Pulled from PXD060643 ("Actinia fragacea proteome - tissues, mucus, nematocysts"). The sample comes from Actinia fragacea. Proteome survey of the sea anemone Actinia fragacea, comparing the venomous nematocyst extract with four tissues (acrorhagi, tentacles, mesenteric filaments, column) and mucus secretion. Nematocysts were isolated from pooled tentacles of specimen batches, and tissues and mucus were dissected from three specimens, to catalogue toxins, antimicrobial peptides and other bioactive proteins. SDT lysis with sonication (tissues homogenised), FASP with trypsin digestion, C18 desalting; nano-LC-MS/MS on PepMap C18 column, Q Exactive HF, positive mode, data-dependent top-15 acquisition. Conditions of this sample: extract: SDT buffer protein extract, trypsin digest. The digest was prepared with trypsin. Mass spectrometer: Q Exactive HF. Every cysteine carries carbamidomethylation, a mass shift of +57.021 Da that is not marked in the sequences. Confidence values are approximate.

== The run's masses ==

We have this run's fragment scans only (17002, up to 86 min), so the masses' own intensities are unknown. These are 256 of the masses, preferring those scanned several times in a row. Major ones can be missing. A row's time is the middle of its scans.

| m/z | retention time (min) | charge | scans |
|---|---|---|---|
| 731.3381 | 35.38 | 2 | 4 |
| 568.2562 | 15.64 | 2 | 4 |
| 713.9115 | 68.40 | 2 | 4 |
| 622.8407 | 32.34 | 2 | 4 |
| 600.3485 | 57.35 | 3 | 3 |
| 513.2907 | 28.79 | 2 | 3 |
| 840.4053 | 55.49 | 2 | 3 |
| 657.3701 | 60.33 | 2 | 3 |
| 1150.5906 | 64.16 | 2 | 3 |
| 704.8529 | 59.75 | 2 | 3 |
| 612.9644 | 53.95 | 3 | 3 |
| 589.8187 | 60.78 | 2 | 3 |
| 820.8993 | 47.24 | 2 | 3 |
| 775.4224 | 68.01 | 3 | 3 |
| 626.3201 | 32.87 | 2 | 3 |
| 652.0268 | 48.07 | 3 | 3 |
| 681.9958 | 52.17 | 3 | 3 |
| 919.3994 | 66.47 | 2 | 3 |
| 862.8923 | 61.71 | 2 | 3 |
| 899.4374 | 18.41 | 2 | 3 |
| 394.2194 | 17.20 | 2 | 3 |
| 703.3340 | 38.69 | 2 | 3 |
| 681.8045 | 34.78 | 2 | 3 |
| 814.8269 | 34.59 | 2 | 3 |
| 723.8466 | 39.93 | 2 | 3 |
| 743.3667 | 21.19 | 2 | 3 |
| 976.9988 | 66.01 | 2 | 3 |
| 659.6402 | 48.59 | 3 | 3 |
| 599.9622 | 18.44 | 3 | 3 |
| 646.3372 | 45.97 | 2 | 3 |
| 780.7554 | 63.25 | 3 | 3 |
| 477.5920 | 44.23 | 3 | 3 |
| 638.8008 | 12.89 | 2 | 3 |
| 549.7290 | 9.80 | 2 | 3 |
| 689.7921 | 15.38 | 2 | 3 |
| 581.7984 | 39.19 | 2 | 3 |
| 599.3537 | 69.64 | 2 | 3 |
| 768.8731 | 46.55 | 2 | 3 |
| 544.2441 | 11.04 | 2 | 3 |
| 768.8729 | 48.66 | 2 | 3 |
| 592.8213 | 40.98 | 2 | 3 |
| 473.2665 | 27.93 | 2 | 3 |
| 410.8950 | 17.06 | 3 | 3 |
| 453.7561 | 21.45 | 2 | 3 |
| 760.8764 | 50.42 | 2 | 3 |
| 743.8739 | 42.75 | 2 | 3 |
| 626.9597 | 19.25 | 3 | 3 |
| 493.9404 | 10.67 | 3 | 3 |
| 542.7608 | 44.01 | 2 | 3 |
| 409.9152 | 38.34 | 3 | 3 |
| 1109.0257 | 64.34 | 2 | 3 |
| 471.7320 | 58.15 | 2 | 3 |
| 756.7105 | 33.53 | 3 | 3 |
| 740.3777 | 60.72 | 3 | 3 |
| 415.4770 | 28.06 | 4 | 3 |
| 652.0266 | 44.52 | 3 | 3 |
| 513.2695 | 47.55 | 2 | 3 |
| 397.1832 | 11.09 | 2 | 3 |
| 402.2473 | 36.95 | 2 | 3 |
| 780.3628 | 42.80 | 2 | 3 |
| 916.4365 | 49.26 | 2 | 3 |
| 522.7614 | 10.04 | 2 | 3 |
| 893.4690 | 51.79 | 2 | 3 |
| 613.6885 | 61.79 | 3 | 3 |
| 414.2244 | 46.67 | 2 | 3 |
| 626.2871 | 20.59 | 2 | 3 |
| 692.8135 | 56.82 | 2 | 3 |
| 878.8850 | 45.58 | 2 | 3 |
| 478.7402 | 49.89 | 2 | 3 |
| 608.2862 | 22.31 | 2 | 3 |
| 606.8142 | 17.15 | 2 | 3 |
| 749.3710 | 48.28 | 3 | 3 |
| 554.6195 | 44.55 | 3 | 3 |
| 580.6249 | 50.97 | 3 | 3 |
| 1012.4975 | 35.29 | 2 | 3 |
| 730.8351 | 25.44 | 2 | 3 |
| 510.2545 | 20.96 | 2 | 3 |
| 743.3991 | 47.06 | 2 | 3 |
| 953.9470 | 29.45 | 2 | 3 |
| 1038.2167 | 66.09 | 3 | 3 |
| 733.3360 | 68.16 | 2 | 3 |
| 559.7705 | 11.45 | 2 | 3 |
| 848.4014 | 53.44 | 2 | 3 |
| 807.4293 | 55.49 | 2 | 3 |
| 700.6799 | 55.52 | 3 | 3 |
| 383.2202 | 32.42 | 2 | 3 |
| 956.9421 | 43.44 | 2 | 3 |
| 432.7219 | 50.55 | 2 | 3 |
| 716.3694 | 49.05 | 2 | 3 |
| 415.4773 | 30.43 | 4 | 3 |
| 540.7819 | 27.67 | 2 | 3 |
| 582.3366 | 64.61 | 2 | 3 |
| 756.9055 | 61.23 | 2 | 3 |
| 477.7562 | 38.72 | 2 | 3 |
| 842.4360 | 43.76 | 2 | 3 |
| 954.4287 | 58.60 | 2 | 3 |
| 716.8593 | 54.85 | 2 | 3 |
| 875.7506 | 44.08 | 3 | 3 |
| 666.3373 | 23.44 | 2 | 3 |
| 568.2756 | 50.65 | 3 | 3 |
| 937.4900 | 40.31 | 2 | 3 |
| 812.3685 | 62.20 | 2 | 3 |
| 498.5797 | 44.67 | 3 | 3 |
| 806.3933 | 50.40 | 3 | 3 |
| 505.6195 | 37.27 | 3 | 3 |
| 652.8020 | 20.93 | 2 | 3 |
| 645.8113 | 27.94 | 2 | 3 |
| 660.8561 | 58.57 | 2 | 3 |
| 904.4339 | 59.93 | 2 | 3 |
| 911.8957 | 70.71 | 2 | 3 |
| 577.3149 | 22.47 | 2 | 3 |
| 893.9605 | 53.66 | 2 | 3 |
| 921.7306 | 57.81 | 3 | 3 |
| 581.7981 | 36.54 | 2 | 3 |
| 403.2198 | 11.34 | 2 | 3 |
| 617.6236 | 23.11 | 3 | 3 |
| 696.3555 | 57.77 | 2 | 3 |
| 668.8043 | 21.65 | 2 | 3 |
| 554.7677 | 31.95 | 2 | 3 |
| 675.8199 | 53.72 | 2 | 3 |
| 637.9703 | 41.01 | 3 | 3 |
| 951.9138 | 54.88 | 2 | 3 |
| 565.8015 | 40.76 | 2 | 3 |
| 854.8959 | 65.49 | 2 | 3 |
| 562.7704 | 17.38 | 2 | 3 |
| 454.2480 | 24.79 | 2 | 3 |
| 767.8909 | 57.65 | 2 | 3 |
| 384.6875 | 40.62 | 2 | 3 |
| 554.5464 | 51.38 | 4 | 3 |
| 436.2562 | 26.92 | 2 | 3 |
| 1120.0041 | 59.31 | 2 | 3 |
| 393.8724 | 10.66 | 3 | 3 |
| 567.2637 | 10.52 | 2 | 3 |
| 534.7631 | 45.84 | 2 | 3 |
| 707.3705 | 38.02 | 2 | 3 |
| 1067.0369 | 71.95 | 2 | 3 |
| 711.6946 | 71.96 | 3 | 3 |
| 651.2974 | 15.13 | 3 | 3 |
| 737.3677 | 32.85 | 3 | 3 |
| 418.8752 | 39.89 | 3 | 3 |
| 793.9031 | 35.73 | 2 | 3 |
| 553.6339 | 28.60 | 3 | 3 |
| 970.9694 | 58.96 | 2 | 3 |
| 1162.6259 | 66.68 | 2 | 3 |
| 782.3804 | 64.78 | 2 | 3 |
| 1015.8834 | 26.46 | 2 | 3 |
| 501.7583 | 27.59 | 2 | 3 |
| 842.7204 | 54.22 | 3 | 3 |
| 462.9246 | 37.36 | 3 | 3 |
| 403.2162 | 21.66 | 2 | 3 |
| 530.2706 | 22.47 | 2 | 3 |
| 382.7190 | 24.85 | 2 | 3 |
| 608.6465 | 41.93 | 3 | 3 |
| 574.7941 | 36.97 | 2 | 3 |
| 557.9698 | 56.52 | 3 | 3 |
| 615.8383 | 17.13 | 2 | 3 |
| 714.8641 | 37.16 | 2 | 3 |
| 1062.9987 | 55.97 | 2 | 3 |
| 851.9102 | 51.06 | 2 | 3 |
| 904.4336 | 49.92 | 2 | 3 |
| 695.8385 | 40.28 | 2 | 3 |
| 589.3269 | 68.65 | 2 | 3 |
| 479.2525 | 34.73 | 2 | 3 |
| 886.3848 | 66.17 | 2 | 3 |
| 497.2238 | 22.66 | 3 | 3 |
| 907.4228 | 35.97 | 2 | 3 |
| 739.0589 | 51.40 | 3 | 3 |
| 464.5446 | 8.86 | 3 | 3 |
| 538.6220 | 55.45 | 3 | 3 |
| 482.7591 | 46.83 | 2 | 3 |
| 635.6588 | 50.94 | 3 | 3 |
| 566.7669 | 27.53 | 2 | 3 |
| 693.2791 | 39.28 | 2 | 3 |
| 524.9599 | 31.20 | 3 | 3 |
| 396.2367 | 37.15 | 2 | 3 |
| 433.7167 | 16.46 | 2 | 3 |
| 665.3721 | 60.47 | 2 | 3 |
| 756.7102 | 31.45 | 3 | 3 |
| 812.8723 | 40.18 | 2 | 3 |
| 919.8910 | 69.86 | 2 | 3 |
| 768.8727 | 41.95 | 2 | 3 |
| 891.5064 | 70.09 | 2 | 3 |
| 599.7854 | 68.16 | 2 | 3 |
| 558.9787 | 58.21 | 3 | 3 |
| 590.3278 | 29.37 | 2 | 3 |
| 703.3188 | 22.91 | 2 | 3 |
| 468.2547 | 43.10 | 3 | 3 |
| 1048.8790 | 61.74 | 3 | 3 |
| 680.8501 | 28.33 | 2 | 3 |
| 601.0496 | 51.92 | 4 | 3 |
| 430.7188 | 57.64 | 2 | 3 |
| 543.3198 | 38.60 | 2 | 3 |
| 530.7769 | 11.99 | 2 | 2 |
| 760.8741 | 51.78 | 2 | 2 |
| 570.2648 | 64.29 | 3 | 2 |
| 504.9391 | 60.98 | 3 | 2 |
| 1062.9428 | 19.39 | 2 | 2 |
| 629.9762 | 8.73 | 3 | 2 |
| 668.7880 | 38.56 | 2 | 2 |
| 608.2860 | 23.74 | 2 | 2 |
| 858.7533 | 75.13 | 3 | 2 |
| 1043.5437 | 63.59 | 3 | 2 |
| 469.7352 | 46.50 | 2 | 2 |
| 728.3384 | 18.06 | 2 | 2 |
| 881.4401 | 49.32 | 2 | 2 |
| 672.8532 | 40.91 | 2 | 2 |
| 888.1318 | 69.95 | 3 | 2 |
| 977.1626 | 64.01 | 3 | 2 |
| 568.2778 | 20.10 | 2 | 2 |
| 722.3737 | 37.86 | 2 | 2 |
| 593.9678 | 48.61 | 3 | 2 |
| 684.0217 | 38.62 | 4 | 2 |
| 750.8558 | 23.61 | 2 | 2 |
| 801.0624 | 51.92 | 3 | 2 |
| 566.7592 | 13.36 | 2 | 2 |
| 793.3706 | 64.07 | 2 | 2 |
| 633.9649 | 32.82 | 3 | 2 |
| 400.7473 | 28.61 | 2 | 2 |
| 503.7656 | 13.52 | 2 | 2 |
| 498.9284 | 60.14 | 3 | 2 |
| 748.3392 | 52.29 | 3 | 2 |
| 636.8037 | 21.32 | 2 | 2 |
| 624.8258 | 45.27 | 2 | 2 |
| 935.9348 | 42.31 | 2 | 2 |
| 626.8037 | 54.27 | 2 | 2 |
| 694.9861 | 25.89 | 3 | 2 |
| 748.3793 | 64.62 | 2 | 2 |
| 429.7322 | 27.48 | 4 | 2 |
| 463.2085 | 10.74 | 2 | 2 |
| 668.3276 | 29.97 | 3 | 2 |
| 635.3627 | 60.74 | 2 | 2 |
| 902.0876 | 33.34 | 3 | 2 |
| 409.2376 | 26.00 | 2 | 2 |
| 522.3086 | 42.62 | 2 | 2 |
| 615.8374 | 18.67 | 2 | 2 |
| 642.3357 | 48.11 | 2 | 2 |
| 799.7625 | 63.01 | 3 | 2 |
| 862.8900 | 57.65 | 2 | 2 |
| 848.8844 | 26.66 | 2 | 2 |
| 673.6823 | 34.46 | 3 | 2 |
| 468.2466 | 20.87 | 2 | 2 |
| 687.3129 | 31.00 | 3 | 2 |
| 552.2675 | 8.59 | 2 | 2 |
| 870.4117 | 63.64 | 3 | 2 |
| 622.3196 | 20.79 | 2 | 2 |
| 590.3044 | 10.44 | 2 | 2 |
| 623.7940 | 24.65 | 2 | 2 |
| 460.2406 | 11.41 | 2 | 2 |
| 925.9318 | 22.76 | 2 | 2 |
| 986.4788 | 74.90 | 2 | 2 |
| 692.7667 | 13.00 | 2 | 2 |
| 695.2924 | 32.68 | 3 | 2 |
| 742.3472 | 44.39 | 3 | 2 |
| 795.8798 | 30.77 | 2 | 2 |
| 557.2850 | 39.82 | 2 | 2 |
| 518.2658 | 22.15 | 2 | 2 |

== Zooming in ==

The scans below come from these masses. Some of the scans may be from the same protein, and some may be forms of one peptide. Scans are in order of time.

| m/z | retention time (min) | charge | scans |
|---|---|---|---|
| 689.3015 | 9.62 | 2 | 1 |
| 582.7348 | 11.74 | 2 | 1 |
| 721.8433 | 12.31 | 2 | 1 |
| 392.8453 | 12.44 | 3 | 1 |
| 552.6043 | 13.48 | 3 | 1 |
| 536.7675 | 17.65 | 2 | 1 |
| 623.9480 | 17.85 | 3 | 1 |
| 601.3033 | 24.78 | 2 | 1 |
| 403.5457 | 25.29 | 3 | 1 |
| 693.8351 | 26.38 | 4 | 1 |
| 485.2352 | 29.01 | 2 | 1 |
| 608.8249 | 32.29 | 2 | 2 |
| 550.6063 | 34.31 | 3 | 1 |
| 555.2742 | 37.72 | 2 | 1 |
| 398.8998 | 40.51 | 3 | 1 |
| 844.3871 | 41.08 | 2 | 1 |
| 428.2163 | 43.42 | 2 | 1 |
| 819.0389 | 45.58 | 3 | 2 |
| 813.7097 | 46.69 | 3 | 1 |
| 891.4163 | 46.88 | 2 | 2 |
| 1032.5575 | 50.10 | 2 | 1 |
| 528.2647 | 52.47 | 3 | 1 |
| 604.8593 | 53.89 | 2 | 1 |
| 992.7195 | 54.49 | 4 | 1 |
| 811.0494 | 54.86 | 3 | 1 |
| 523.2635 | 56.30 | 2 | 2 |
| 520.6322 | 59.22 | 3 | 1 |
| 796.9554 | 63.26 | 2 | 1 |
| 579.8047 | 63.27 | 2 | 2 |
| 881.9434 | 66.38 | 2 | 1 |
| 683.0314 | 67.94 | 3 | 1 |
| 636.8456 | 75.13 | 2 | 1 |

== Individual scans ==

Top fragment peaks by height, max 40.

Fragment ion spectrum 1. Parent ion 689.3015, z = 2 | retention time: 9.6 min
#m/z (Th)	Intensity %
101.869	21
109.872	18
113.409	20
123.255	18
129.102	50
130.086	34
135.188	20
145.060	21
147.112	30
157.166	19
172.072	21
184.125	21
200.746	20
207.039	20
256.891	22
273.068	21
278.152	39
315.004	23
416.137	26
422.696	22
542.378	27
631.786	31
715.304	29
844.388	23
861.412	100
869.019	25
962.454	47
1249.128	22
Possible identities:
  DGNETPNKDEMK (probable, 90%)
Assignments:
- y7, 861.412
- y1-H2O, 129.102
- y8, 962.454
- y2, 278.152
- y1-NH3, 130.086
- y11^2+, 631.786
- y1, 147.112
- int PNKDEM, 715.304
- b4, 416.137
- y7-NH3, 844.388
- y7-NH3^2+, 422.696
- int GN, 172.072
- a2, 145.060

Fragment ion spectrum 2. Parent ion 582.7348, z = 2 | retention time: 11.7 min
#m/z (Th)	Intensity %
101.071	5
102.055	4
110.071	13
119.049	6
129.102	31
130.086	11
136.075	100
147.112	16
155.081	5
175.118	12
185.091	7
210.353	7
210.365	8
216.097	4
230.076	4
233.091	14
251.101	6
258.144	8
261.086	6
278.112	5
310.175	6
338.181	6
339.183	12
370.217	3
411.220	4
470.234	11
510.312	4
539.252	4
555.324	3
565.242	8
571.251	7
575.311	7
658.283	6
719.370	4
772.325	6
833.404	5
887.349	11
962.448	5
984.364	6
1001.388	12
Possible identities:
  YNDNSCTYK (confident, 99%)
Assignments:
- Y immonium, 136.075
- y1-H2O, 129.102
- y1, 147.112
- y8, 1001.388
- y7, 887.349
- y1-NH3, 130.086
- y4, 571.251
- b2-NH3, 261.086
- y8-NH3, 984.364
- y5, 658.283
- y6, 772.325
- y2, 310.175
- b2, 278.112
- y3, 411.220
- int ND, 230.076

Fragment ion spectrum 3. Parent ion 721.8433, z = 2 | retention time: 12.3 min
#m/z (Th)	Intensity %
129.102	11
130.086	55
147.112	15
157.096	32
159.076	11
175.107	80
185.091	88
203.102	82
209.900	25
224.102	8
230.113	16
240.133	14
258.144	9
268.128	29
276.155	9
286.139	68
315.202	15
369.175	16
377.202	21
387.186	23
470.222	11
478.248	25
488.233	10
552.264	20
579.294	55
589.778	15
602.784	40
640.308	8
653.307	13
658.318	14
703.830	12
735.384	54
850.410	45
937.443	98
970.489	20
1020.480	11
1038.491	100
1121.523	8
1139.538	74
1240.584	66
Possible identities:
  TTTTTSDGVTTTEK (confident, 99%)
Assignments:
- y10, 1038.491
- y9, 937.443
- b2-H2O, 185.091
- b2, 203.102
- a2, 175.107
- y11, 1139.538
- b3-H2O, 286.139
- y12, 1240.584
- y1-NH3, 130.086
- y5, 579.294
- y7, 735.384
- y8, 850.410
- int GV, 157.096
- y4, 478.248
- b4-H2O, 387.186
- y3, 377.202
- y1, 147.112
- y10-H2O, 1020.480
- y1-H2O, 129.102
- b5-H2O, 488.233
- y2, 276.155
- y2-H2O, 258.144
- y11-H2O, 1121.523

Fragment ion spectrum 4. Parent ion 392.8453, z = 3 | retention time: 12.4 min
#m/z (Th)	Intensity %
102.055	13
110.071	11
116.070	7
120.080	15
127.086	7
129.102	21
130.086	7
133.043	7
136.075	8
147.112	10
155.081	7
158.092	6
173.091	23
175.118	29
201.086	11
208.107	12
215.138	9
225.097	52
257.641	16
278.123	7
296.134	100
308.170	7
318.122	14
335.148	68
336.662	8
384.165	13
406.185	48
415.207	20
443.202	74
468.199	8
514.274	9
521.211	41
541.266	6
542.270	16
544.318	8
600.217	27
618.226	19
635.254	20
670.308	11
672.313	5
Possible identities:
  SHAFVNDACR (confident, 99%)
Assignments:
- b3, 296.134
- b4, 443.202
- y2, 335.148
- b2, 225.097
- y3, 406.185
- y4, 521.211
- y1, 175.118
- a4, 415.207
- y5, 635.254
- y5-NH3, 618.226
- b5, 542.270
- F immonium, 120.080
- y2-NH3, 318.122
- H immonium, 110.071
- a5, 514.274
- y8-NH3^2+, 468.199
- C(cam) immonium, 133.043
- b3-H2O, 278.123
- y1-NH3, 158.092

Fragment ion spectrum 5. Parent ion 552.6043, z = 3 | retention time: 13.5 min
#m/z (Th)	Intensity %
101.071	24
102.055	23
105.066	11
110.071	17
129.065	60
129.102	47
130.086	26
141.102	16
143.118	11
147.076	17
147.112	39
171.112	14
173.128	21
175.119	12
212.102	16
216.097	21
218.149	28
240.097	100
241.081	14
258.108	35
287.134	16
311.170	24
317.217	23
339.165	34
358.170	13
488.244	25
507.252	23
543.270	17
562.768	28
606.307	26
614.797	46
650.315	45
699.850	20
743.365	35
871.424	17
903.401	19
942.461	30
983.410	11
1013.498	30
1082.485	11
Possible identities:
  EQVASQAAQHSSDVAK (confident, 99%)
Assignments:
- b2-H2O, 240.097
- y1-H2O, 129.102
- y12^2+, 614.797
- y13^2+, 650.315
- y1, 147.112
- y7, 743.365
- b2, 258.108
- b3-H2O, 339.165
- y10, 1013.498
- y9, 942.461
- y2, 218.149
- y11-NH3^2+, 562.768
- y6, 606.307
- y1-NH3, 130.086
- Q immonium, 101.071
- a1, 102.055
- y10^2+, 507.252
- y3, 317.217
- int SQ, 216.097
- y14^2+, 699.850
- y8, 871.424
- H immonium, 110.071
- int ASQ, 287.134
- int VA, 171.112
- b2-NH3, 241.081
- int ASQA, 358.170
- int VA-CO, 143.118

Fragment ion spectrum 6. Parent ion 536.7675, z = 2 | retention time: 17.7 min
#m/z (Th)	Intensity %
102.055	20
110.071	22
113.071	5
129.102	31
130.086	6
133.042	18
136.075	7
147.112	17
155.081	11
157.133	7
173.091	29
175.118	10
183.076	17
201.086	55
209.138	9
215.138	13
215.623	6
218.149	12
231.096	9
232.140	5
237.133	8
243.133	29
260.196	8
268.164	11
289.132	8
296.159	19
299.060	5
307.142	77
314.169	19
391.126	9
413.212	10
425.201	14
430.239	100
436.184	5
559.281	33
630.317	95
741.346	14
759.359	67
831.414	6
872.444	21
Possible identities:
  EALEAEPTGR (confident, 99%)
Assignments:
- y4, 430.239
- y6, 630.317
- y7, 759.359
- b2, 201.086
- y5, 559.281
- a2, 173.091
- int LE, 243.133
- y8, 872.444
- a1, 102.055
- b3-H2O, 296.159
- b3, 314.169
- b2-H2O, 183.076
- y7-H2O, 741.346
- b4-H2O, 425.201
- int LE-CO, 215.138
- y4-NH3, 413.212
- y1, 175.118
- y2, 232.140

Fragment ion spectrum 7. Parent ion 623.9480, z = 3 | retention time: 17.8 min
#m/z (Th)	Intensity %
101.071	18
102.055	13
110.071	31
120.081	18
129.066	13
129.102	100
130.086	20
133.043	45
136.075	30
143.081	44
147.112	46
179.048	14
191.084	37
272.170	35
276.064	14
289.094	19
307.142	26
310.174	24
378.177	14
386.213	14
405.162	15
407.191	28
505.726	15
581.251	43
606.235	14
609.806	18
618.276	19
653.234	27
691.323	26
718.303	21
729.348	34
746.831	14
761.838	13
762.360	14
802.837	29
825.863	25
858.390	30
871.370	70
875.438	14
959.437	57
Possible identities:
  KHDRPGYSYICDACK (probable, 90%)
Assignments:
- y1-H2O, 129.102
- y14^2+, 871.370
- y1, 147.112
- C(cam) immonium, 133.043
- y14^3+, 581.251
- H immonium, 110.071
- Y immonium, 136.075
- y13^2+, 802.837
- y5, 653.234
- y2, 307.142
- y1-NH3, 130.086
- prec-NH3^3+, 618.276
- y3, 378.177
- b12^2+, 746.831

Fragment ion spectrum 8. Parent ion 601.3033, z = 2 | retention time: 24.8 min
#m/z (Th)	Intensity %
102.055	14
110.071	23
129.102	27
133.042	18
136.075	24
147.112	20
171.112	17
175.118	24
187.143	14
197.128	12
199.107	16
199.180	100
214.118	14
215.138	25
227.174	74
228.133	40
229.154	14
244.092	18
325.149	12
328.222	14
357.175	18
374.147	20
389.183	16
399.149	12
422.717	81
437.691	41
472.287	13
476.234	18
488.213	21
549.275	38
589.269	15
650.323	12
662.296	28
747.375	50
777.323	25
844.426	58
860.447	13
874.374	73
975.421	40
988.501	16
Possible identities:
  LITPDADAEEK (confident, 99%)
Assignments:
- a2, 199.180
- b2, 227.174
- y8, 874.374
- y8^2+, 437.691
- y9, 975.421
- y6, 662.296
- y1-H2O, 129.102
- int IT, 215.138
- y7, 777.323
- y9^2+, 488.213
- y1, 147.112
- y4, 476.234
- int TP-CO, 171.112
- int TP, 199.107
- b3, 328.222
- int IT-CO, 187.143
- E immonium, 102.055
- int PDAD, 399.149
- int IT-H2O, 197.128

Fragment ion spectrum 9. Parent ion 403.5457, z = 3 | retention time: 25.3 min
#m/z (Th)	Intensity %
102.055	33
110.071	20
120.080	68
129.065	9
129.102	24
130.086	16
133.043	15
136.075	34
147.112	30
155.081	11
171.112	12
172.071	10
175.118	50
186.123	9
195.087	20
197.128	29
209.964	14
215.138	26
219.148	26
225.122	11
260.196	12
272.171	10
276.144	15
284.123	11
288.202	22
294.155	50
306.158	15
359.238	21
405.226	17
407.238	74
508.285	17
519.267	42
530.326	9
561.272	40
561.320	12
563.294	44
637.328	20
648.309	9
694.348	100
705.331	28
Possible identities:
  HGVLPGECALR (confident, 99%)
Assignments:
- b4, 407.238
- b3, 294.155
- y1, 175.118
- y4, 519.267
- E immonium, 102.055
- y6, 705.331
- y2, 288.202
- y3, 359.238
- b2, 195.087
- H immonium, 110.071
- C(cam) immonium, 133.043
- b3-H2O, 276.144
- int PGE, 284.123
- y5, 648.309

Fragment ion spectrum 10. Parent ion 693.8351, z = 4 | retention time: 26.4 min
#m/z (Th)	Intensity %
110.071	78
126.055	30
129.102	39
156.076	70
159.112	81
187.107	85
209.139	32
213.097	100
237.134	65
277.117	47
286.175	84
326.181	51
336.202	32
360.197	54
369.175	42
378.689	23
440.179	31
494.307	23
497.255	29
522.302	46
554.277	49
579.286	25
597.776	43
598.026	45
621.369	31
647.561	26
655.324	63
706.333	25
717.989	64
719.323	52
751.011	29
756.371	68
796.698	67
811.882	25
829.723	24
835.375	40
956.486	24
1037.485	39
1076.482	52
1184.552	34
Possible identities:
  SVVVHVGEDDLGKGGHDDSLTTGHAGGR (confident, 99%)
Assignments:
- b2, 187.107
- b3, 286.175
- a2, 159.112
- H immonium, 110.071
- y8, 756.371
- y24^3+, 796.698
- int VH, 237.134
- y22^3+, 717.989
- y7, 655.324
- y4, 360.197
- y22^2+, 1076.482
- y15^2+, 719.323
- y6, 554.277
- b5, 522.302
- b10, 1037.485
- int VVH, 336.202
- int VH-CO, 209.139
- b6, 621.369
- y5, 497.255
- y23^3+, 751.011
- y18^3+, 579.286
- y17^2+, 811.882
- y25^3+, 829.723
- y10, 956.486
- y8^2+, 378.689
- a5, 494.307

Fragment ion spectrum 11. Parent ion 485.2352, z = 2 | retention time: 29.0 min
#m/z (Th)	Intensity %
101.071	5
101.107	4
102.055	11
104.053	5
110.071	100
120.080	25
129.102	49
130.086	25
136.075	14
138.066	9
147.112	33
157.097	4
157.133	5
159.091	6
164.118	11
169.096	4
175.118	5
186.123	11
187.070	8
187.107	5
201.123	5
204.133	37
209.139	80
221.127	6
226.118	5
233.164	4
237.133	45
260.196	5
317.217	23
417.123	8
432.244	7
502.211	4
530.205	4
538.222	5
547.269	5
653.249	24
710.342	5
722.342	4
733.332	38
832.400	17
Possible identities:
  HVGEDDLGK (confident, 99%)
Assignments:
- H immonium, 110.071
- a2, 209.139
- y1-H2O, 129.102
- b2, 237.133
- y7, 733.332
- y2, 204.133
- y1, 147.112
- y1-NH3, 130.086
- b6, 653.249
- y3, 317.217
- y8, 832.400
- y2-H2O, 186.123
- E immonium, 102.055
- int GE, 187.070
- int GEDD, 417.123
- y4, 432.244
- y5, 547.269
- b5, 538.222
- y2-NH3, 187.107
- int VG, 157.097
- K immonium, 101.107

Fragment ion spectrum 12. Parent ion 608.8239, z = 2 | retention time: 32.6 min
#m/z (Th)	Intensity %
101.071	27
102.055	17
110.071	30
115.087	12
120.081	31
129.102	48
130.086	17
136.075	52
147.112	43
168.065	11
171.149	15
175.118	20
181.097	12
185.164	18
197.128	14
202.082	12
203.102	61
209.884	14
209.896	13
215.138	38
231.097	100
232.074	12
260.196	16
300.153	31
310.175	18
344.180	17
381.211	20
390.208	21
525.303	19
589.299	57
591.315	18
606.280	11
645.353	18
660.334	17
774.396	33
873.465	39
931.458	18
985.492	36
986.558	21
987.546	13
Possible identities:
  TEIVENGDVIK (confident, 99%)
Assignments:
- b2, 231.097
- a2, 203.102
- y1-H2O, 129.102
- y1, 147.112
- y8, 873.465
- y7, 774.396
- y6, 645.353
- b3, 344.180
- y1-NH3, 130.086
- E immonium, 102.055
- y2, 260.196

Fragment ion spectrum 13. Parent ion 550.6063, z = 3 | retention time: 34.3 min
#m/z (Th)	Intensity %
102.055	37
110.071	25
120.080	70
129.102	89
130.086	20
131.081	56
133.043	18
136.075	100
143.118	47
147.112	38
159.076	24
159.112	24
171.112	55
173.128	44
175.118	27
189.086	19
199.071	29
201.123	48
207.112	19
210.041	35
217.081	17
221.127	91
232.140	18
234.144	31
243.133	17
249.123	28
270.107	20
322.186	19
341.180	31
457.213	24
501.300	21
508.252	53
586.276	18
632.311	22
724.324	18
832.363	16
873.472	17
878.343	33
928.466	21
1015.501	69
Possible identities:
  ESAVTFSSEEHLVSK (probable, 90%)
Assignments:
- y1-H2O, 129.102
- F immonium, 120.080
- y9, 1015.501
- y9^2+, 508.252
- y1, 147.112
- a1, 102.055
- y2, 234.144
- b2-H2O, 199.071
- H immonium, 110.071
- y11^2+, 632.311
- y8, 928.466
- b3-H2O, 270.107
- y1-NH3, 130.086
- a2, 189.086
- b2, 217.081

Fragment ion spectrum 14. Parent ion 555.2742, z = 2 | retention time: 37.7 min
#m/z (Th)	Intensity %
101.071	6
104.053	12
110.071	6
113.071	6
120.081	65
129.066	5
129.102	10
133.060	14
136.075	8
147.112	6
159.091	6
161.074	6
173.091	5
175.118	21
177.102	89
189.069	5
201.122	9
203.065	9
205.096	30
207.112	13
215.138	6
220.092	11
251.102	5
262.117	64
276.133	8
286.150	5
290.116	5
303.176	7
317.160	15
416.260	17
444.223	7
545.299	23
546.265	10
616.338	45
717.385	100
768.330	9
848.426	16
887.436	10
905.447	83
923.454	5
Possible identities:
  GFGMTAELQR (confident, 99%)
Assignments:
- y6, 717.385
- a2, 177.102
- y8, 905.447
- F immonium, 120.081
- b3, 262.117
- y5, 616.338
- b2, 205.096
- y4, 545.299
- y1, 175.118
- y3, 416.260
- y7, 848.426
- M immonium, 104.053
- prec-H2O^2+, 546.265
- y8-H2O, 887.436
- y8-H2O^2+, 444.223
- y2, 303.176
- Q immonium, 101.071
- int GM-CO, 161.074
- int TA, 173.091
- int GMT, 290.116
- y2-NH3, 286.150
- int GM, 189.069

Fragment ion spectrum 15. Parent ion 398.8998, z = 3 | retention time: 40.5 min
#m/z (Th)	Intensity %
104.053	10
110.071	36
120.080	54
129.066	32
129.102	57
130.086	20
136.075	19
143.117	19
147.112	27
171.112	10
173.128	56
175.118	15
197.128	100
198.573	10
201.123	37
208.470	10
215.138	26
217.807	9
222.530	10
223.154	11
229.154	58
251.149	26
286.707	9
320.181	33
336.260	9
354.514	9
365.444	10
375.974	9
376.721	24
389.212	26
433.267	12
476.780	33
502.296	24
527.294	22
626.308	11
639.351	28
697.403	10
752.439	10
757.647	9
Possible identities:
  EISLLHLGANK (confident, 99%)
Assignments:
- y1-H2O, 129.102
- H immonium, 110.071
- y6^2+, 320.181
- y9^2+, 476.780
- y6, 639.351
- y1, 147.112
- a2, 215.138
- y4, 389.212
- y7^2+, 376.721
- y5, 502.296
- y1-NH3, 130.086
- y8^2+, 433.267
- y7, 752.439

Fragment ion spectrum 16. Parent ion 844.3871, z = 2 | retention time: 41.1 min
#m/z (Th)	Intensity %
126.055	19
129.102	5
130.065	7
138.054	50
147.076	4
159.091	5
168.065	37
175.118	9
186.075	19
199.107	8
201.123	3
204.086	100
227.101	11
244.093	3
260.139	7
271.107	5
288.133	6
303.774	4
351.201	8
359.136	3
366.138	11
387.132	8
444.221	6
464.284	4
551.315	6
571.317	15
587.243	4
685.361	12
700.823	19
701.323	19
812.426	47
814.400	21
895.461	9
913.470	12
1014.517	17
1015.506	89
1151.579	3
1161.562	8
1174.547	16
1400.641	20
Possible identities:
  WTPECTVENPEAVR (confident, 99%)
Assignments:
- y7, 814.400
- y12, 1400.641
- y12^2+ 13C, 701.323
- y12^2+, 700.823
- y9, 1014.517
- y10, 1174.547
- y5, 571.317
- y6, 685.361
- y8, 913.470
- y1, 175.118
- y8-H2O, 895.461
- int PEC, 387.132
- a2, 260.139
- b2, 288.133
- W immonium, 159.091
- int PECTV, 587.243

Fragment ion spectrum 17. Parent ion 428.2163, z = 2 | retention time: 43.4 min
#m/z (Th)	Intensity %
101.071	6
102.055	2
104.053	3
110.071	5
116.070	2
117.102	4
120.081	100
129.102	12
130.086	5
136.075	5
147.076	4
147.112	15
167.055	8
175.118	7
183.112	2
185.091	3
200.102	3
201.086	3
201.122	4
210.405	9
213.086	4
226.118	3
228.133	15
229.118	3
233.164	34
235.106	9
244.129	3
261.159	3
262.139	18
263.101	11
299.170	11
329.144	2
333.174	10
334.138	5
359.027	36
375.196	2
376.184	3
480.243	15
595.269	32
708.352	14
Possible identities:
  FLDFADK (confident, 99%)
Assignments:
- F immonium, 120.081
- a2, 233.164
- y5, 595.269
- y2, 262.139
- y4, 480.243
- y1, 147.112
- y6, 708.352
- y1-H2O, 129.102
- int DF, 263.101
- y3, 333.174
- int DF-CO, 235.106
- int DFA, 334.138
- y1-NH3, 130.086
- int LD-CO, 201.122
- b3, 376.184
- int LD, 229.118
- b2, 261.159
- y2-H2O, 244.129

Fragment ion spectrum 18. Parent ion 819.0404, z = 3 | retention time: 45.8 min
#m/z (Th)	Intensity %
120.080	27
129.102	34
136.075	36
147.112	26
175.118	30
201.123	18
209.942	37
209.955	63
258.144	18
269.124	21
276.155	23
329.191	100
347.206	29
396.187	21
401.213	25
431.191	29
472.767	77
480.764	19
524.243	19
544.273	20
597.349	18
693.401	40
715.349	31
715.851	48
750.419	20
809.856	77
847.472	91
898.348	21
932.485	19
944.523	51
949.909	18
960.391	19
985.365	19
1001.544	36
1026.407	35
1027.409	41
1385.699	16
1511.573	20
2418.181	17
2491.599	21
Possible identities:
  GAPGPQGPCGM[+15.9949]PGNCGPPGPPGLPGR (likely, 75%)
  GAP[+15.9949]GPQGPCGMPGNCGPPGPPGLPGR (unlikely, 15%)
The fragments leave the site open.
Assignments under the best match:
- y3, 329.191
- y9, 847.472
- y10^2+, 472.767
- y10, 944.523
- y15^2+ 13C, 715.851
- b11 13C, 1027.409
- y7, 693.401
- y11, 1001.544
- b11, 1026.407
- y15^2+, 715.349
- y1, 175.118
- y7^2+, 347.206
- int PGN, 269.124
- b16, 1511.573
- y8, 750.419

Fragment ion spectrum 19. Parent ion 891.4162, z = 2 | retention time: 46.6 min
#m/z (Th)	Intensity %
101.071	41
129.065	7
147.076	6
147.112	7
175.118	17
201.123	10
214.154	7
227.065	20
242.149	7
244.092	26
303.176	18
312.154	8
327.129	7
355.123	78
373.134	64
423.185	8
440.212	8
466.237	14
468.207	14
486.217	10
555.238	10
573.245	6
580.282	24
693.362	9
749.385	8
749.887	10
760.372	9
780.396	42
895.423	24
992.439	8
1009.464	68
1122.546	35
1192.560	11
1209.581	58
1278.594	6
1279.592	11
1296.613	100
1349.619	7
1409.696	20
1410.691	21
Possible identities: no peptide assigned

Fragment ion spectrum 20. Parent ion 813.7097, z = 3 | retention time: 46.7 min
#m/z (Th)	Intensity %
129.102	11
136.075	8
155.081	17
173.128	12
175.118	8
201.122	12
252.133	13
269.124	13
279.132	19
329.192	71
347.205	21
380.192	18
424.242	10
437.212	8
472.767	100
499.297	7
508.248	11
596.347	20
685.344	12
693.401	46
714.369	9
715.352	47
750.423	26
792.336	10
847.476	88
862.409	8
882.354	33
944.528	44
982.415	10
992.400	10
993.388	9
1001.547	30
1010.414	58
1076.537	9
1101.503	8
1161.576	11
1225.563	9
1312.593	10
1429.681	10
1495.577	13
Possible identities:
  GAPGPQGPCGMPGNCGPPGPPGLPGR (confident, 99%)
Assignments:
- y10^2+, 472.767
- y9, 847.476
- y3, 329.192
- b11, 1010.414
- y15^2+, 715.352
- y7, 693.401
- y10, 944.528
- y11, 1001.547
- y8, 750.423
- y7^2+, 347.205
- y6, 596.347
- b5, 380.192
- int PG, 155.081
- int PGN, 269.124
- b16, 1495.577
- int PGP, 252.133
- y12, 1161.576
- b6, 508.248
- b11-H2O, 992.400
- a11, 982.415
- y9^2+, 424.242
- b11-NH3, 993.388
- y1, 175.118
- int PGPQG, 437.212
- y5, 499.297

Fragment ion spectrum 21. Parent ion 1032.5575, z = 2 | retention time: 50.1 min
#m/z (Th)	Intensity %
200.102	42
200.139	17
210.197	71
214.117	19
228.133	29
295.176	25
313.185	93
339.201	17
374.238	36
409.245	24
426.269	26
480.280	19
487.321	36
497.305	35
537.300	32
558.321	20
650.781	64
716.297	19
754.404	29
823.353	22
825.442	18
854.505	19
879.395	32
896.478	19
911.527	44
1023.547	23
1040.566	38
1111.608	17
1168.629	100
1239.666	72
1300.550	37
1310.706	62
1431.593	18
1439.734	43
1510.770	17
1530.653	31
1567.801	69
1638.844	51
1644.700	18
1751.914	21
Possible identities:
  QALLAGAEAAGAEGGPNVIVQK (confident, 99%)
Assignments:
- y12, 1168.629
- b3, 313.185
- y13, 1239.666
- y17, 1567.801
- y14, 1310.706
- y18, 1638.844
- y9, 911.527
- y15, 1439.734
- b2, 200.102
- y10, 1040.566
- y3, 374.238
- y4, 487.321
- b5, 497.305
- b6-NH3, 537.300
- b8, 754.404
- int VQ, 228.133
- b4, 426.269
- b3-H2O, 295.176
- b4-NH3, 409.245
- prec-H2O^2+, 1023.547
- y19, 1751.914
- b10, 896.478
- int NV, 214.117
- y8, 854.505
- b5-NH3, 480.280
- b9, 825.442
- y16, 1510.770
- int VQ-CO, 200.139
- y11, 1111.608

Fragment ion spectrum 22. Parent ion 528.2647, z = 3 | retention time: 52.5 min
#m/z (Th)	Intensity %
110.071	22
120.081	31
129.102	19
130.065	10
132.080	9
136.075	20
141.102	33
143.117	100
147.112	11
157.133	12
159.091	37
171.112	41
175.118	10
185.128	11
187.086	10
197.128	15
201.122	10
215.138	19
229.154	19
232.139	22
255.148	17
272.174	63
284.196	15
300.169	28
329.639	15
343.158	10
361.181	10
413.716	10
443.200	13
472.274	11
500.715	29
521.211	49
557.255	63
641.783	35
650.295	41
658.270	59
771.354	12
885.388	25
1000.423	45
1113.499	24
Possible identities:
  GIIWLDNLHCEGR (confident, 99%)
Assignments:
- a2, 143.117
- y9^2+, 557.255
- int IW-CO, 272.174
- y5, 658.270
- y4, 521.211
- y8, 1000.423
- y10^2+, 650.295
- b2, 171.112
- W immonium, 159.091
- y10-NH3^2+, 641.783
- y8^2+, 500.715
- int IW, 300.169
- y7, 885.388
- y9, 1113.499
- y2, 232.139
- H immonium, 110.071
- b3, 284.196
- y5^2+, 329.639
- y7^2+, 443.200
- y6, 771.354
- y3, 361.181
- int LDN, 343.158
- y1, 175.118

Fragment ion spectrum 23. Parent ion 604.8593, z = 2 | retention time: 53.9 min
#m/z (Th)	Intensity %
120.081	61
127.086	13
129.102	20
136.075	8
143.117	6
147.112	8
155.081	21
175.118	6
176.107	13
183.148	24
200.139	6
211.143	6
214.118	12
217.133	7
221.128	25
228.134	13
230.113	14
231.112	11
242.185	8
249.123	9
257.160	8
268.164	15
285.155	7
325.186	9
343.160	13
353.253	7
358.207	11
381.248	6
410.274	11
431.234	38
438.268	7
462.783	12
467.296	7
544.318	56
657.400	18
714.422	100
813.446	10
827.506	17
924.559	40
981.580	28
Possible identities:
  NIGPNPLKLSR (likely, 75%)
  none of these (unlikely, 25%)
Assignments:
- y8, 924.559
- y9, 981.580
- y7, 827.506
- int IGP, 268.164
- b2, 228.134
- y8^2+, 462.783
- y3-NH3, 358.207
- int NPL, 325.186
- a3, 257.160
- b3, 285.155
- y1, 175.118
- a2, 200.139

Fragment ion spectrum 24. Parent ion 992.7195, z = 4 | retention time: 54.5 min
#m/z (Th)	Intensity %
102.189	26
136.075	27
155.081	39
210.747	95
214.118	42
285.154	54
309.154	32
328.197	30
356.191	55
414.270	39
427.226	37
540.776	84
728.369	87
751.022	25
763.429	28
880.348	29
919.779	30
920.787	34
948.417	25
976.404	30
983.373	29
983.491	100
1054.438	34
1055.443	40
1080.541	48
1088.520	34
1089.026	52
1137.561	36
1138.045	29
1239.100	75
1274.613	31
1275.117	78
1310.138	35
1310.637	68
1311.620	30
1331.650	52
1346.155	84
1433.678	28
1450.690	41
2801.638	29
Possible identities: not identified

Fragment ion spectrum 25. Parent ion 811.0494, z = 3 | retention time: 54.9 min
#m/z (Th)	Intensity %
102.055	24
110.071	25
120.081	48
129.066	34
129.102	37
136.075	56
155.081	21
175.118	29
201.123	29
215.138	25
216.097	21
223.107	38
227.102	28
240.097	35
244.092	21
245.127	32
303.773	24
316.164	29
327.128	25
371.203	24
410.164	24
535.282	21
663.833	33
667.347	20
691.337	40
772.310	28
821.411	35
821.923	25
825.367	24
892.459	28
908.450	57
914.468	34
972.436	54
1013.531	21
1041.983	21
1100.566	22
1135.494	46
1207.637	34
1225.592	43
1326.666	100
Possible identities:
  EQSTENTPFAPESVDMAIIHSK (probable, 90%)
Assignments:
- y12, 1326.666
- F immonium, 120.081
- y1-H2O, 129.102
- y15^2+, 821.411
- b2-H2O, 240.097
- y8, 914.468
- y12^2+, 663.833
- int PFA, 316.164
- b7-H2O, 772.310
- b3-H2O, 327.128
- H immonium, 110.071
- a1, 102.055
- y3, 371.203
- y10, 1100.566
- y9, 1013.531

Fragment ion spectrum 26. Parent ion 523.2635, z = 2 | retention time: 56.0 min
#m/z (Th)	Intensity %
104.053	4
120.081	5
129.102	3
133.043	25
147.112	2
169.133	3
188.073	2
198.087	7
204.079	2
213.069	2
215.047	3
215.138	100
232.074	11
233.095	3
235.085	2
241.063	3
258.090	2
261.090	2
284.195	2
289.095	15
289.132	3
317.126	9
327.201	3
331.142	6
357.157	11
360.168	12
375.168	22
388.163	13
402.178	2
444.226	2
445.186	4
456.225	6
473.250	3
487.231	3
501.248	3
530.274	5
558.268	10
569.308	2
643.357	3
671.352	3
Possible identities:
  ACGVIGICPV (confident, 99%)
Assignments:
- y2, 215.138
- C(cam) immonium, 133.043
- y3, 375.168
- b3, 289.095
- b4, 388.163
- a4, 360.168
- y3-H2O, 357.157
- b2, 232.074
- b6, 558.268
- int CGV, 317.126
- int GIC, 331.142
- a6, 530.274
- a5, 473.250
- a7, 643.357
- b5, 501.248
- b7, 671.352
- int GVIG, 327.201
- a2, 204.079
- int IGIC, 444.226
- int CP, 258.090
- int IGI, 284.195

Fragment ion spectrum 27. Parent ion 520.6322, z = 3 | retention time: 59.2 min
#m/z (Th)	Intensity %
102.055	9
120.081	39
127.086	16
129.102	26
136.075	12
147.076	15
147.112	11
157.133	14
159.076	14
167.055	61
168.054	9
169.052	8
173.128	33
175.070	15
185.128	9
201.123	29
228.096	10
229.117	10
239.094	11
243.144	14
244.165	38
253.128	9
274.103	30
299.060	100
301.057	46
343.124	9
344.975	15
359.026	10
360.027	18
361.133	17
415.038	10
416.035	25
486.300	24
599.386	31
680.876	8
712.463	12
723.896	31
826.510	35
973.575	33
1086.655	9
Possible identities:
  ISSADLFNLINKPK (confident, 99%)
Assignments:
- F immonium, 120.081
- y2, 244.165
- y7, 826.510
- y8, 973.575
- a2, 173.128
- y5, 599.386
- y13^2+, 723.896
- int SAD, 274.103
- b2, 201.123
- y1-H2O, 129.102
- y4, 486.300
- int SSAD, 361.133
- y6, 712.463
- y1, 147.112
- y9, 1086.655

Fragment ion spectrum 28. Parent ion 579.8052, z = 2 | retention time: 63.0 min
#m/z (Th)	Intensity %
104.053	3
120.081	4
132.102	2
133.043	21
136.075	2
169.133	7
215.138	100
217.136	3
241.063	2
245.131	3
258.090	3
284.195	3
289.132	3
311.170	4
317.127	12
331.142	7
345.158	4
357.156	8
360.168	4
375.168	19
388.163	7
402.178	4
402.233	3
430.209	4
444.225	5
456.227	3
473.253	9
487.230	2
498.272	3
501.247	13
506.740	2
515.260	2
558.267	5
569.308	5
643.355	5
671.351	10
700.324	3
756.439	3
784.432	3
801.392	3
Relative to scan 26, the neutral mass is about 113.08 Da heavier. The peaks in common include scan 26's y2 and y3. Shifted by that mass: that scan's b2 to 345.158 (b3 here), b3 to 402.178 (b4 here), b4 to 501.247 (b5 here), b6 to 671.351 (b7 here), b7 to 784.432 (b8 here).
Possible identities:
  LACGVIGICPV (confident, 99%)
Assignments:
- y2, 215.138
- C(cam) immonium, 133.043
- y3, 375.168
- b5, 501.247
- int CGV, 317.127
- b7, 671.351
- a5, 473.253
- y3-H2O, 357.156
- int GIC, 331.142
- int ACGV, 388.163
- int IGIC, 444.225
- a7, 643.355
- b3, 345.158
- b4, 402.178
- int CGVI, 430.209
- int IGI, 284.195
- int CP, 258.090
- b8, 784.432
- a8, 756.439

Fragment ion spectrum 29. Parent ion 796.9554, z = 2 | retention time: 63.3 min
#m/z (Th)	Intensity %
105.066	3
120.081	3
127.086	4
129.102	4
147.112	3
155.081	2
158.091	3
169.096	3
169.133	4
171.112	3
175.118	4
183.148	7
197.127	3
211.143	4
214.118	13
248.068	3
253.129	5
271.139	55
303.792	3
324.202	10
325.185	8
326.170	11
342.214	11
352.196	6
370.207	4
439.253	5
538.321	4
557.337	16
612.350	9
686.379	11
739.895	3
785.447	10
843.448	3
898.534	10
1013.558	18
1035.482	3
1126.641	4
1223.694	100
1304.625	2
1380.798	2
Possible identities:
  VNGVPLDLVEPATLR (confident, 99%)
Assignments:
- y11, 1223.694
- b3, 271.139
- y9, 1013.558
- y5, 557.337
- b2, 214.118
- a4, 342.214
- int PLD, 326.170
- y6, 686.379
- y8, 898.534
- y7, 785.447
- y11^2+, 612.350
- int PL-CO, 183.148
- b4-H2O, 352.196
- b3-H2O, 253.129
- int PLDL, 439.253
- y10, 1126.641
- b4, 370.207
- int VP-CO, 169.133
- y1, 175.118
- int PL, 211.143
- int PLDLV, 538.321
- y1-NH3, 158.091
- int VP, 197.127
- int PA, 169.096

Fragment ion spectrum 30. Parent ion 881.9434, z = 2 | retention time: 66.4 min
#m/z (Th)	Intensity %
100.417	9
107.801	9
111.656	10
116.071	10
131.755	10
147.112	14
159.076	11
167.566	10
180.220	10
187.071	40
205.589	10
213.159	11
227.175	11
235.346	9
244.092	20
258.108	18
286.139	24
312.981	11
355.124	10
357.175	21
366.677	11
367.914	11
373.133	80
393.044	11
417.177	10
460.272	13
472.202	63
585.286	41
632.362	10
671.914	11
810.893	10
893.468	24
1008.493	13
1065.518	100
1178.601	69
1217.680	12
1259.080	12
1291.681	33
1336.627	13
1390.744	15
Possible identities:
  DAGEVIIGDGGFTAALEK (confident, 99%)
Assignments:
- y11, 1065.518
- b4, 373.133
- y12, 1178.601
- b5, 472.202
- b6, 585.286
- b2, 187.071
- y13, 1291.681
- int GEV, 286.139
- y9, 893.468
- int AGEV, 357.175
- b3, 244.092
- int AGE, 258.108
- y14, 1390.744
- y1, 147.112
- y10, 1008.493
- y4, 460.272
- int VI, 213.159
- a2, 159.076
- int II, 227.175
- y6, 632.362
- b4-H2O, 355.124

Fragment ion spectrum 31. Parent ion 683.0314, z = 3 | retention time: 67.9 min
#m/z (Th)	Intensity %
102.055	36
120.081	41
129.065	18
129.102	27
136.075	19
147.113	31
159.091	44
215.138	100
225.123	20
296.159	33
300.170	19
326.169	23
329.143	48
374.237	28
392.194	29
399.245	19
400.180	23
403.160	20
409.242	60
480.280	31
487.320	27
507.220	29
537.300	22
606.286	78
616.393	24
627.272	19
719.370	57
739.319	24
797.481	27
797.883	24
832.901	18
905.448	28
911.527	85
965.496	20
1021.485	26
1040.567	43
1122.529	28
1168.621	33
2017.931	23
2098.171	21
Compared with scan 21, the neutral mass is about 17.03 Da lighter. Recurring here: scan 21's y3, y4, y9, y10 and y12. Moved by the same mass: that scan's b3 to 296.159, b4 to 409.242, b5 to 480.280.
Possible identities:
  [-17.0265]-QALLAGAEAAGAEGGPNVIVQK (confident, 98%)
Assignments:
- y9, 911.527
- b4, 409.242
- b8-H2O, 719.370
- int AGAE, 329.143
- y10, 1040.567
- E immonium, 102.055
- b3, 296.159
- y12, 1168.621
- b5, 480.280
- y1, 147.113
- y3, 374.237
- y4, 487.320
- y1-H2O, 129.102
- y7, 797.481
- b6, 537.300
- y7^2+, 399.245
Likely also present: ELTDWIVDNMK, 2+, precursor 682.33. Ions: y3 392.194, y4 507.220, y5 606.286, y7 905.448

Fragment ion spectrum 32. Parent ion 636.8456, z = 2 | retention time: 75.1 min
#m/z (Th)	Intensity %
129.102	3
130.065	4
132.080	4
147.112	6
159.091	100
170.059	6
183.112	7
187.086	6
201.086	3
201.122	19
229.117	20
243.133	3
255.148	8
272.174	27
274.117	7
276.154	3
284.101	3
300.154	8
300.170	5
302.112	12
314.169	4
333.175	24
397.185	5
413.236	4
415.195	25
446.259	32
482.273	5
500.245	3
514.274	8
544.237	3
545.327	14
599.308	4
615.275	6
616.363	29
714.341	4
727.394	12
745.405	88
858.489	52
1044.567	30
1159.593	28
Possible identities:
  IDWIEAVLGEK (confident, 99%)
Assignments:
- W immonium, 159.091
- y7, 745.405
- y8, 858.489
- y4, 446.259
- y9, 1044.567
- y6, 616.363
- y10, 1159.593
- b3, 415.195
- y3, 333.175
- b2, 229.117
- a2, 201.122
- y5, 545.327
- int DW, 302.112
- y7-H2O, 727.394
- int EAV, 300.154
- y9-NH3^2+, 514.274
- int DW-CO, 274.117
- y1, 147.112
- y6-NH3^2+, 300.170
- b3-H2O, 397.185
- int IEAV, 413.236
- int IEA, 314.169
- int WIEA, 500.245
- y1-H2O, 129.102
- int IE, 243.133
- y2, 276.154
- int EA, 201.086
- int DWIE, 544.237

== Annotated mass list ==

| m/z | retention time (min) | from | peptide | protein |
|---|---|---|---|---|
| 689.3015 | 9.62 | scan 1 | DGNETPNKDEMK | Uncharacterized protein LOC116297682 (A0A6P8HZL6) |
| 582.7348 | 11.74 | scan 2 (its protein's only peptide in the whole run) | YNDNSCTYK | Perlucin-like protein (A0A6P8J7H0) (rests on one peptide) |
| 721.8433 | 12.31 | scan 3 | TTTTTSDGVTTTEK | Microtubule-associated protein 1B-like (A0A6P8IAZ9) |
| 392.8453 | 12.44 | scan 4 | SHAFVNDACR | Uncharacterized protein LOC116297682 (A0A6P8HZL6) |
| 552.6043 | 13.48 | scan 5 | EQVASQAAQHSSDVAK | Caprin-1-like (A0A6P8IND7) |
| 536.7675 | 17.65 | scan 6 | EALEAEPTGR | Microtubule-associated protein 1B-like (A0A6P8IAZ9) |
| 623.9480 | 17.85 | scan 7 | KHDRPGYSYICDACK | Uncharacterized protein LOC116297682 (A0A6P8HZL6) |
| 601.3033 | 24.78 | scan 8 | LITPDADAEEK | Caprin-1-like (A0A6P8IND7) |
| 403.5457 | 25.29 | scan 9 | HGVLPGECALR | Betaine--homocysteine S-methyltransferase 1-like (A0A6P8HTN5) |
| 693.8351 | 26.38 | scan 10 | SVVVHVGEDDLGKGGHDDSLTTGHAGGR | Superoxide dismutase [Cu-Zn] (A0A6P8IYQ1) |
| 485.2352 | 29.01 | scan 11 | HVGEDDLGK | Superoxide dismutase [Cu-Zn] (A0A6P8IYQ1) |
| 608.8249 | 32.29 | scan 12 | TEIVENGDVIK | Microtubule-associated protein 1B-like (A0A6P8IAZ9) |
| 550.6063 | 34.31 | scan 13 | ESAVTFSSEEHLVSK | Ubiquitin-associated protein 2-like isoform X1 (A0A6P8HP15) |
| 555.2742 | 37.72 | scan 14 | GFGMTAELQR | Transgelin (A0A6P8HBT5) |
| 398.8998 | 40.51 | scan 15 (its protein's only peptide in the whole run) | EISLLHLGANK | Probable serine/threonine-protein kinase samkC (A0A6P8HVU1) (rests on one peptide) |
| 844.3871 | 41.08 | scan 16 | WTPECTVENPEAVR | Betaine--homocysteine S-methyltransferase 1-like (A0A6P8HTN5) |
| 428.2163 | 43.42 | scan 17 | FLDFADK | Transgelin (A0A6P8HBT5) |
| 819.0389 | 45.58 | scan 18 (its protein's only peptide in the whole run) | GAPGPQGPCGM[+15.9949]PGNCGPPGPPGLPGR (site uncertain) | Cuticle collagen 1-like (A0A6P8I6L0) (rests on one peptide) |
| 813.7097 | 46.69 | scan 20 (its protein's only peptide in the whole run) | GAPGPQGPCGMPGNCGPPGPPGLPGR | Cuticle collagen 1-like (A0A6P8I6L0) (rests on one peptide) |
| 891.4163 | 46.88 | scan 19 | no label | - |
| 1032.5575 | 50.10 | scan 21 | QALLAGAEAAGAEGGPNVIVQK | Rho GDP-dissociation inhibitor 3 (A0A6P8HUR1) |
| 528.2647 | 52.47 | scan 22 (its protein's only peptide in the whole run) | GIIWLDNLHCEGR | Deleted in malignant brain tumors 1 protein-like isoform X1 (A0A6P8H1H4) (rests on one peptide) |
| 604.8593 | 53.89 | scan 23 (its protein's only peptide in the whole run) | NIGPNPLKLSR (uncertain) | Uncharacterized protein LOC116295984 (A0A6P8HWT0), if the peptide is right (rests on one peptide) |
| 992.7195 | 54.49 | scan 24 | no label | - |
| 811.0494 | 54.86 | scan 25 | EQSTENTPFAPESVDMAIIHSK | Ubiquitin-associated protein 2-like isoform X1 (A0A6P8HP15) |
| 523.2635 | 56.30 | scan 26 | ACGVIGICPV | Superoxide dismutase [Cu-Zn] (A0A6P8IYQ1) |
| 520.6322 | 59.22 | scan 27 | ISSADLFNLINKPK | Microtubule-associated protein 1B-like (A0A6P8IAZ9) |
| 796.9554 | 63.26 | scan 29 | VNGVPLDLVEPATLR | Small ribosomal subunit protein uS9 (A0A6P8J007) |
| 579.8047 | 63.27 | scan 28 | LACGVIGICPV | Superoxide dismutase [Cu-Zn] (A0A6P8IYQ1) |
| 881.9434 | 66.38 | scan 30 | DAGEVIIGDGGFTAALEK | Betaine--homocysteine S-methyltransferase 1-like (A0A6P8HTN5) |
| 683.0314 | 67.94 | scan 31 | [-17.0265]-QALLAGAEAAGAEGGPNVIVQK | Rho GDP-dissociation inhibitor 3 (A0A6P8HUR1) |
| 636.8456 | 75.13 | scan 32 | IDWIEAVLGEK | Transgelin (A0A6P8HBT5) |

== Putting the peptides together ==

- Scans 1, 4 and 7: 3 peptides of Uncharacterized protein LOC116297682 (LOC116297682, A0A6P8HZL6, Actinia tenebrosa). These scans cover residues 26-37, 72-86 and 92-101 of its 108 residues.
- Scans 3, 6, 12 and 27: 4 peptides of Microtubule-associated protein 1B-like (LOC116297751, A0A6P8IAZ9, Actinia tenebrosa). These scans cover residues 37-46, 59-72, 77-87 and 483-496 of its 908 residues.
- Scans 5 and 8: 2 peptides of Caprin-1-like (LOC116302796, A0A6P8IND7, Actinia tenebrosa). These scans cover residues 101-116 and 162-172 of its 453 residues.
- Scans 9, 16 and 30: 3 peptides of Betaine--homocysteine S-methyltransferase 1-like (LOC116295943, A0A6P8HTN5, Actinia tenebrosa). These scans cover residues 23-40, 49-62 and 198-208 of its 380 residues.
- Scans 10, 11, 26 and 28: 4 peptides of Superoxide dismutase [Cu-Zn] (LOC116305326, A0A6P8IYQ1, Actinia tenebrosa). These scans cover residues 115-153 of its 153 residues.
- Scans 13 and 25: 2 peptides of Ubiquitin-associated protein 2-like isoform X1 (LOC116294621, A0A6P8HP15, Actinia tenebrosa). These scans cover residues 313-334 and 454-468 of its 1006 residues.
- Scans 14, 17 and 32: 3 peptides of Transgelin (LOC116290234, A0A6P8HBT5, Actinia tenebrosa). These scans cover residues 7-16, 31-41 and 91-97 of its 195 residues.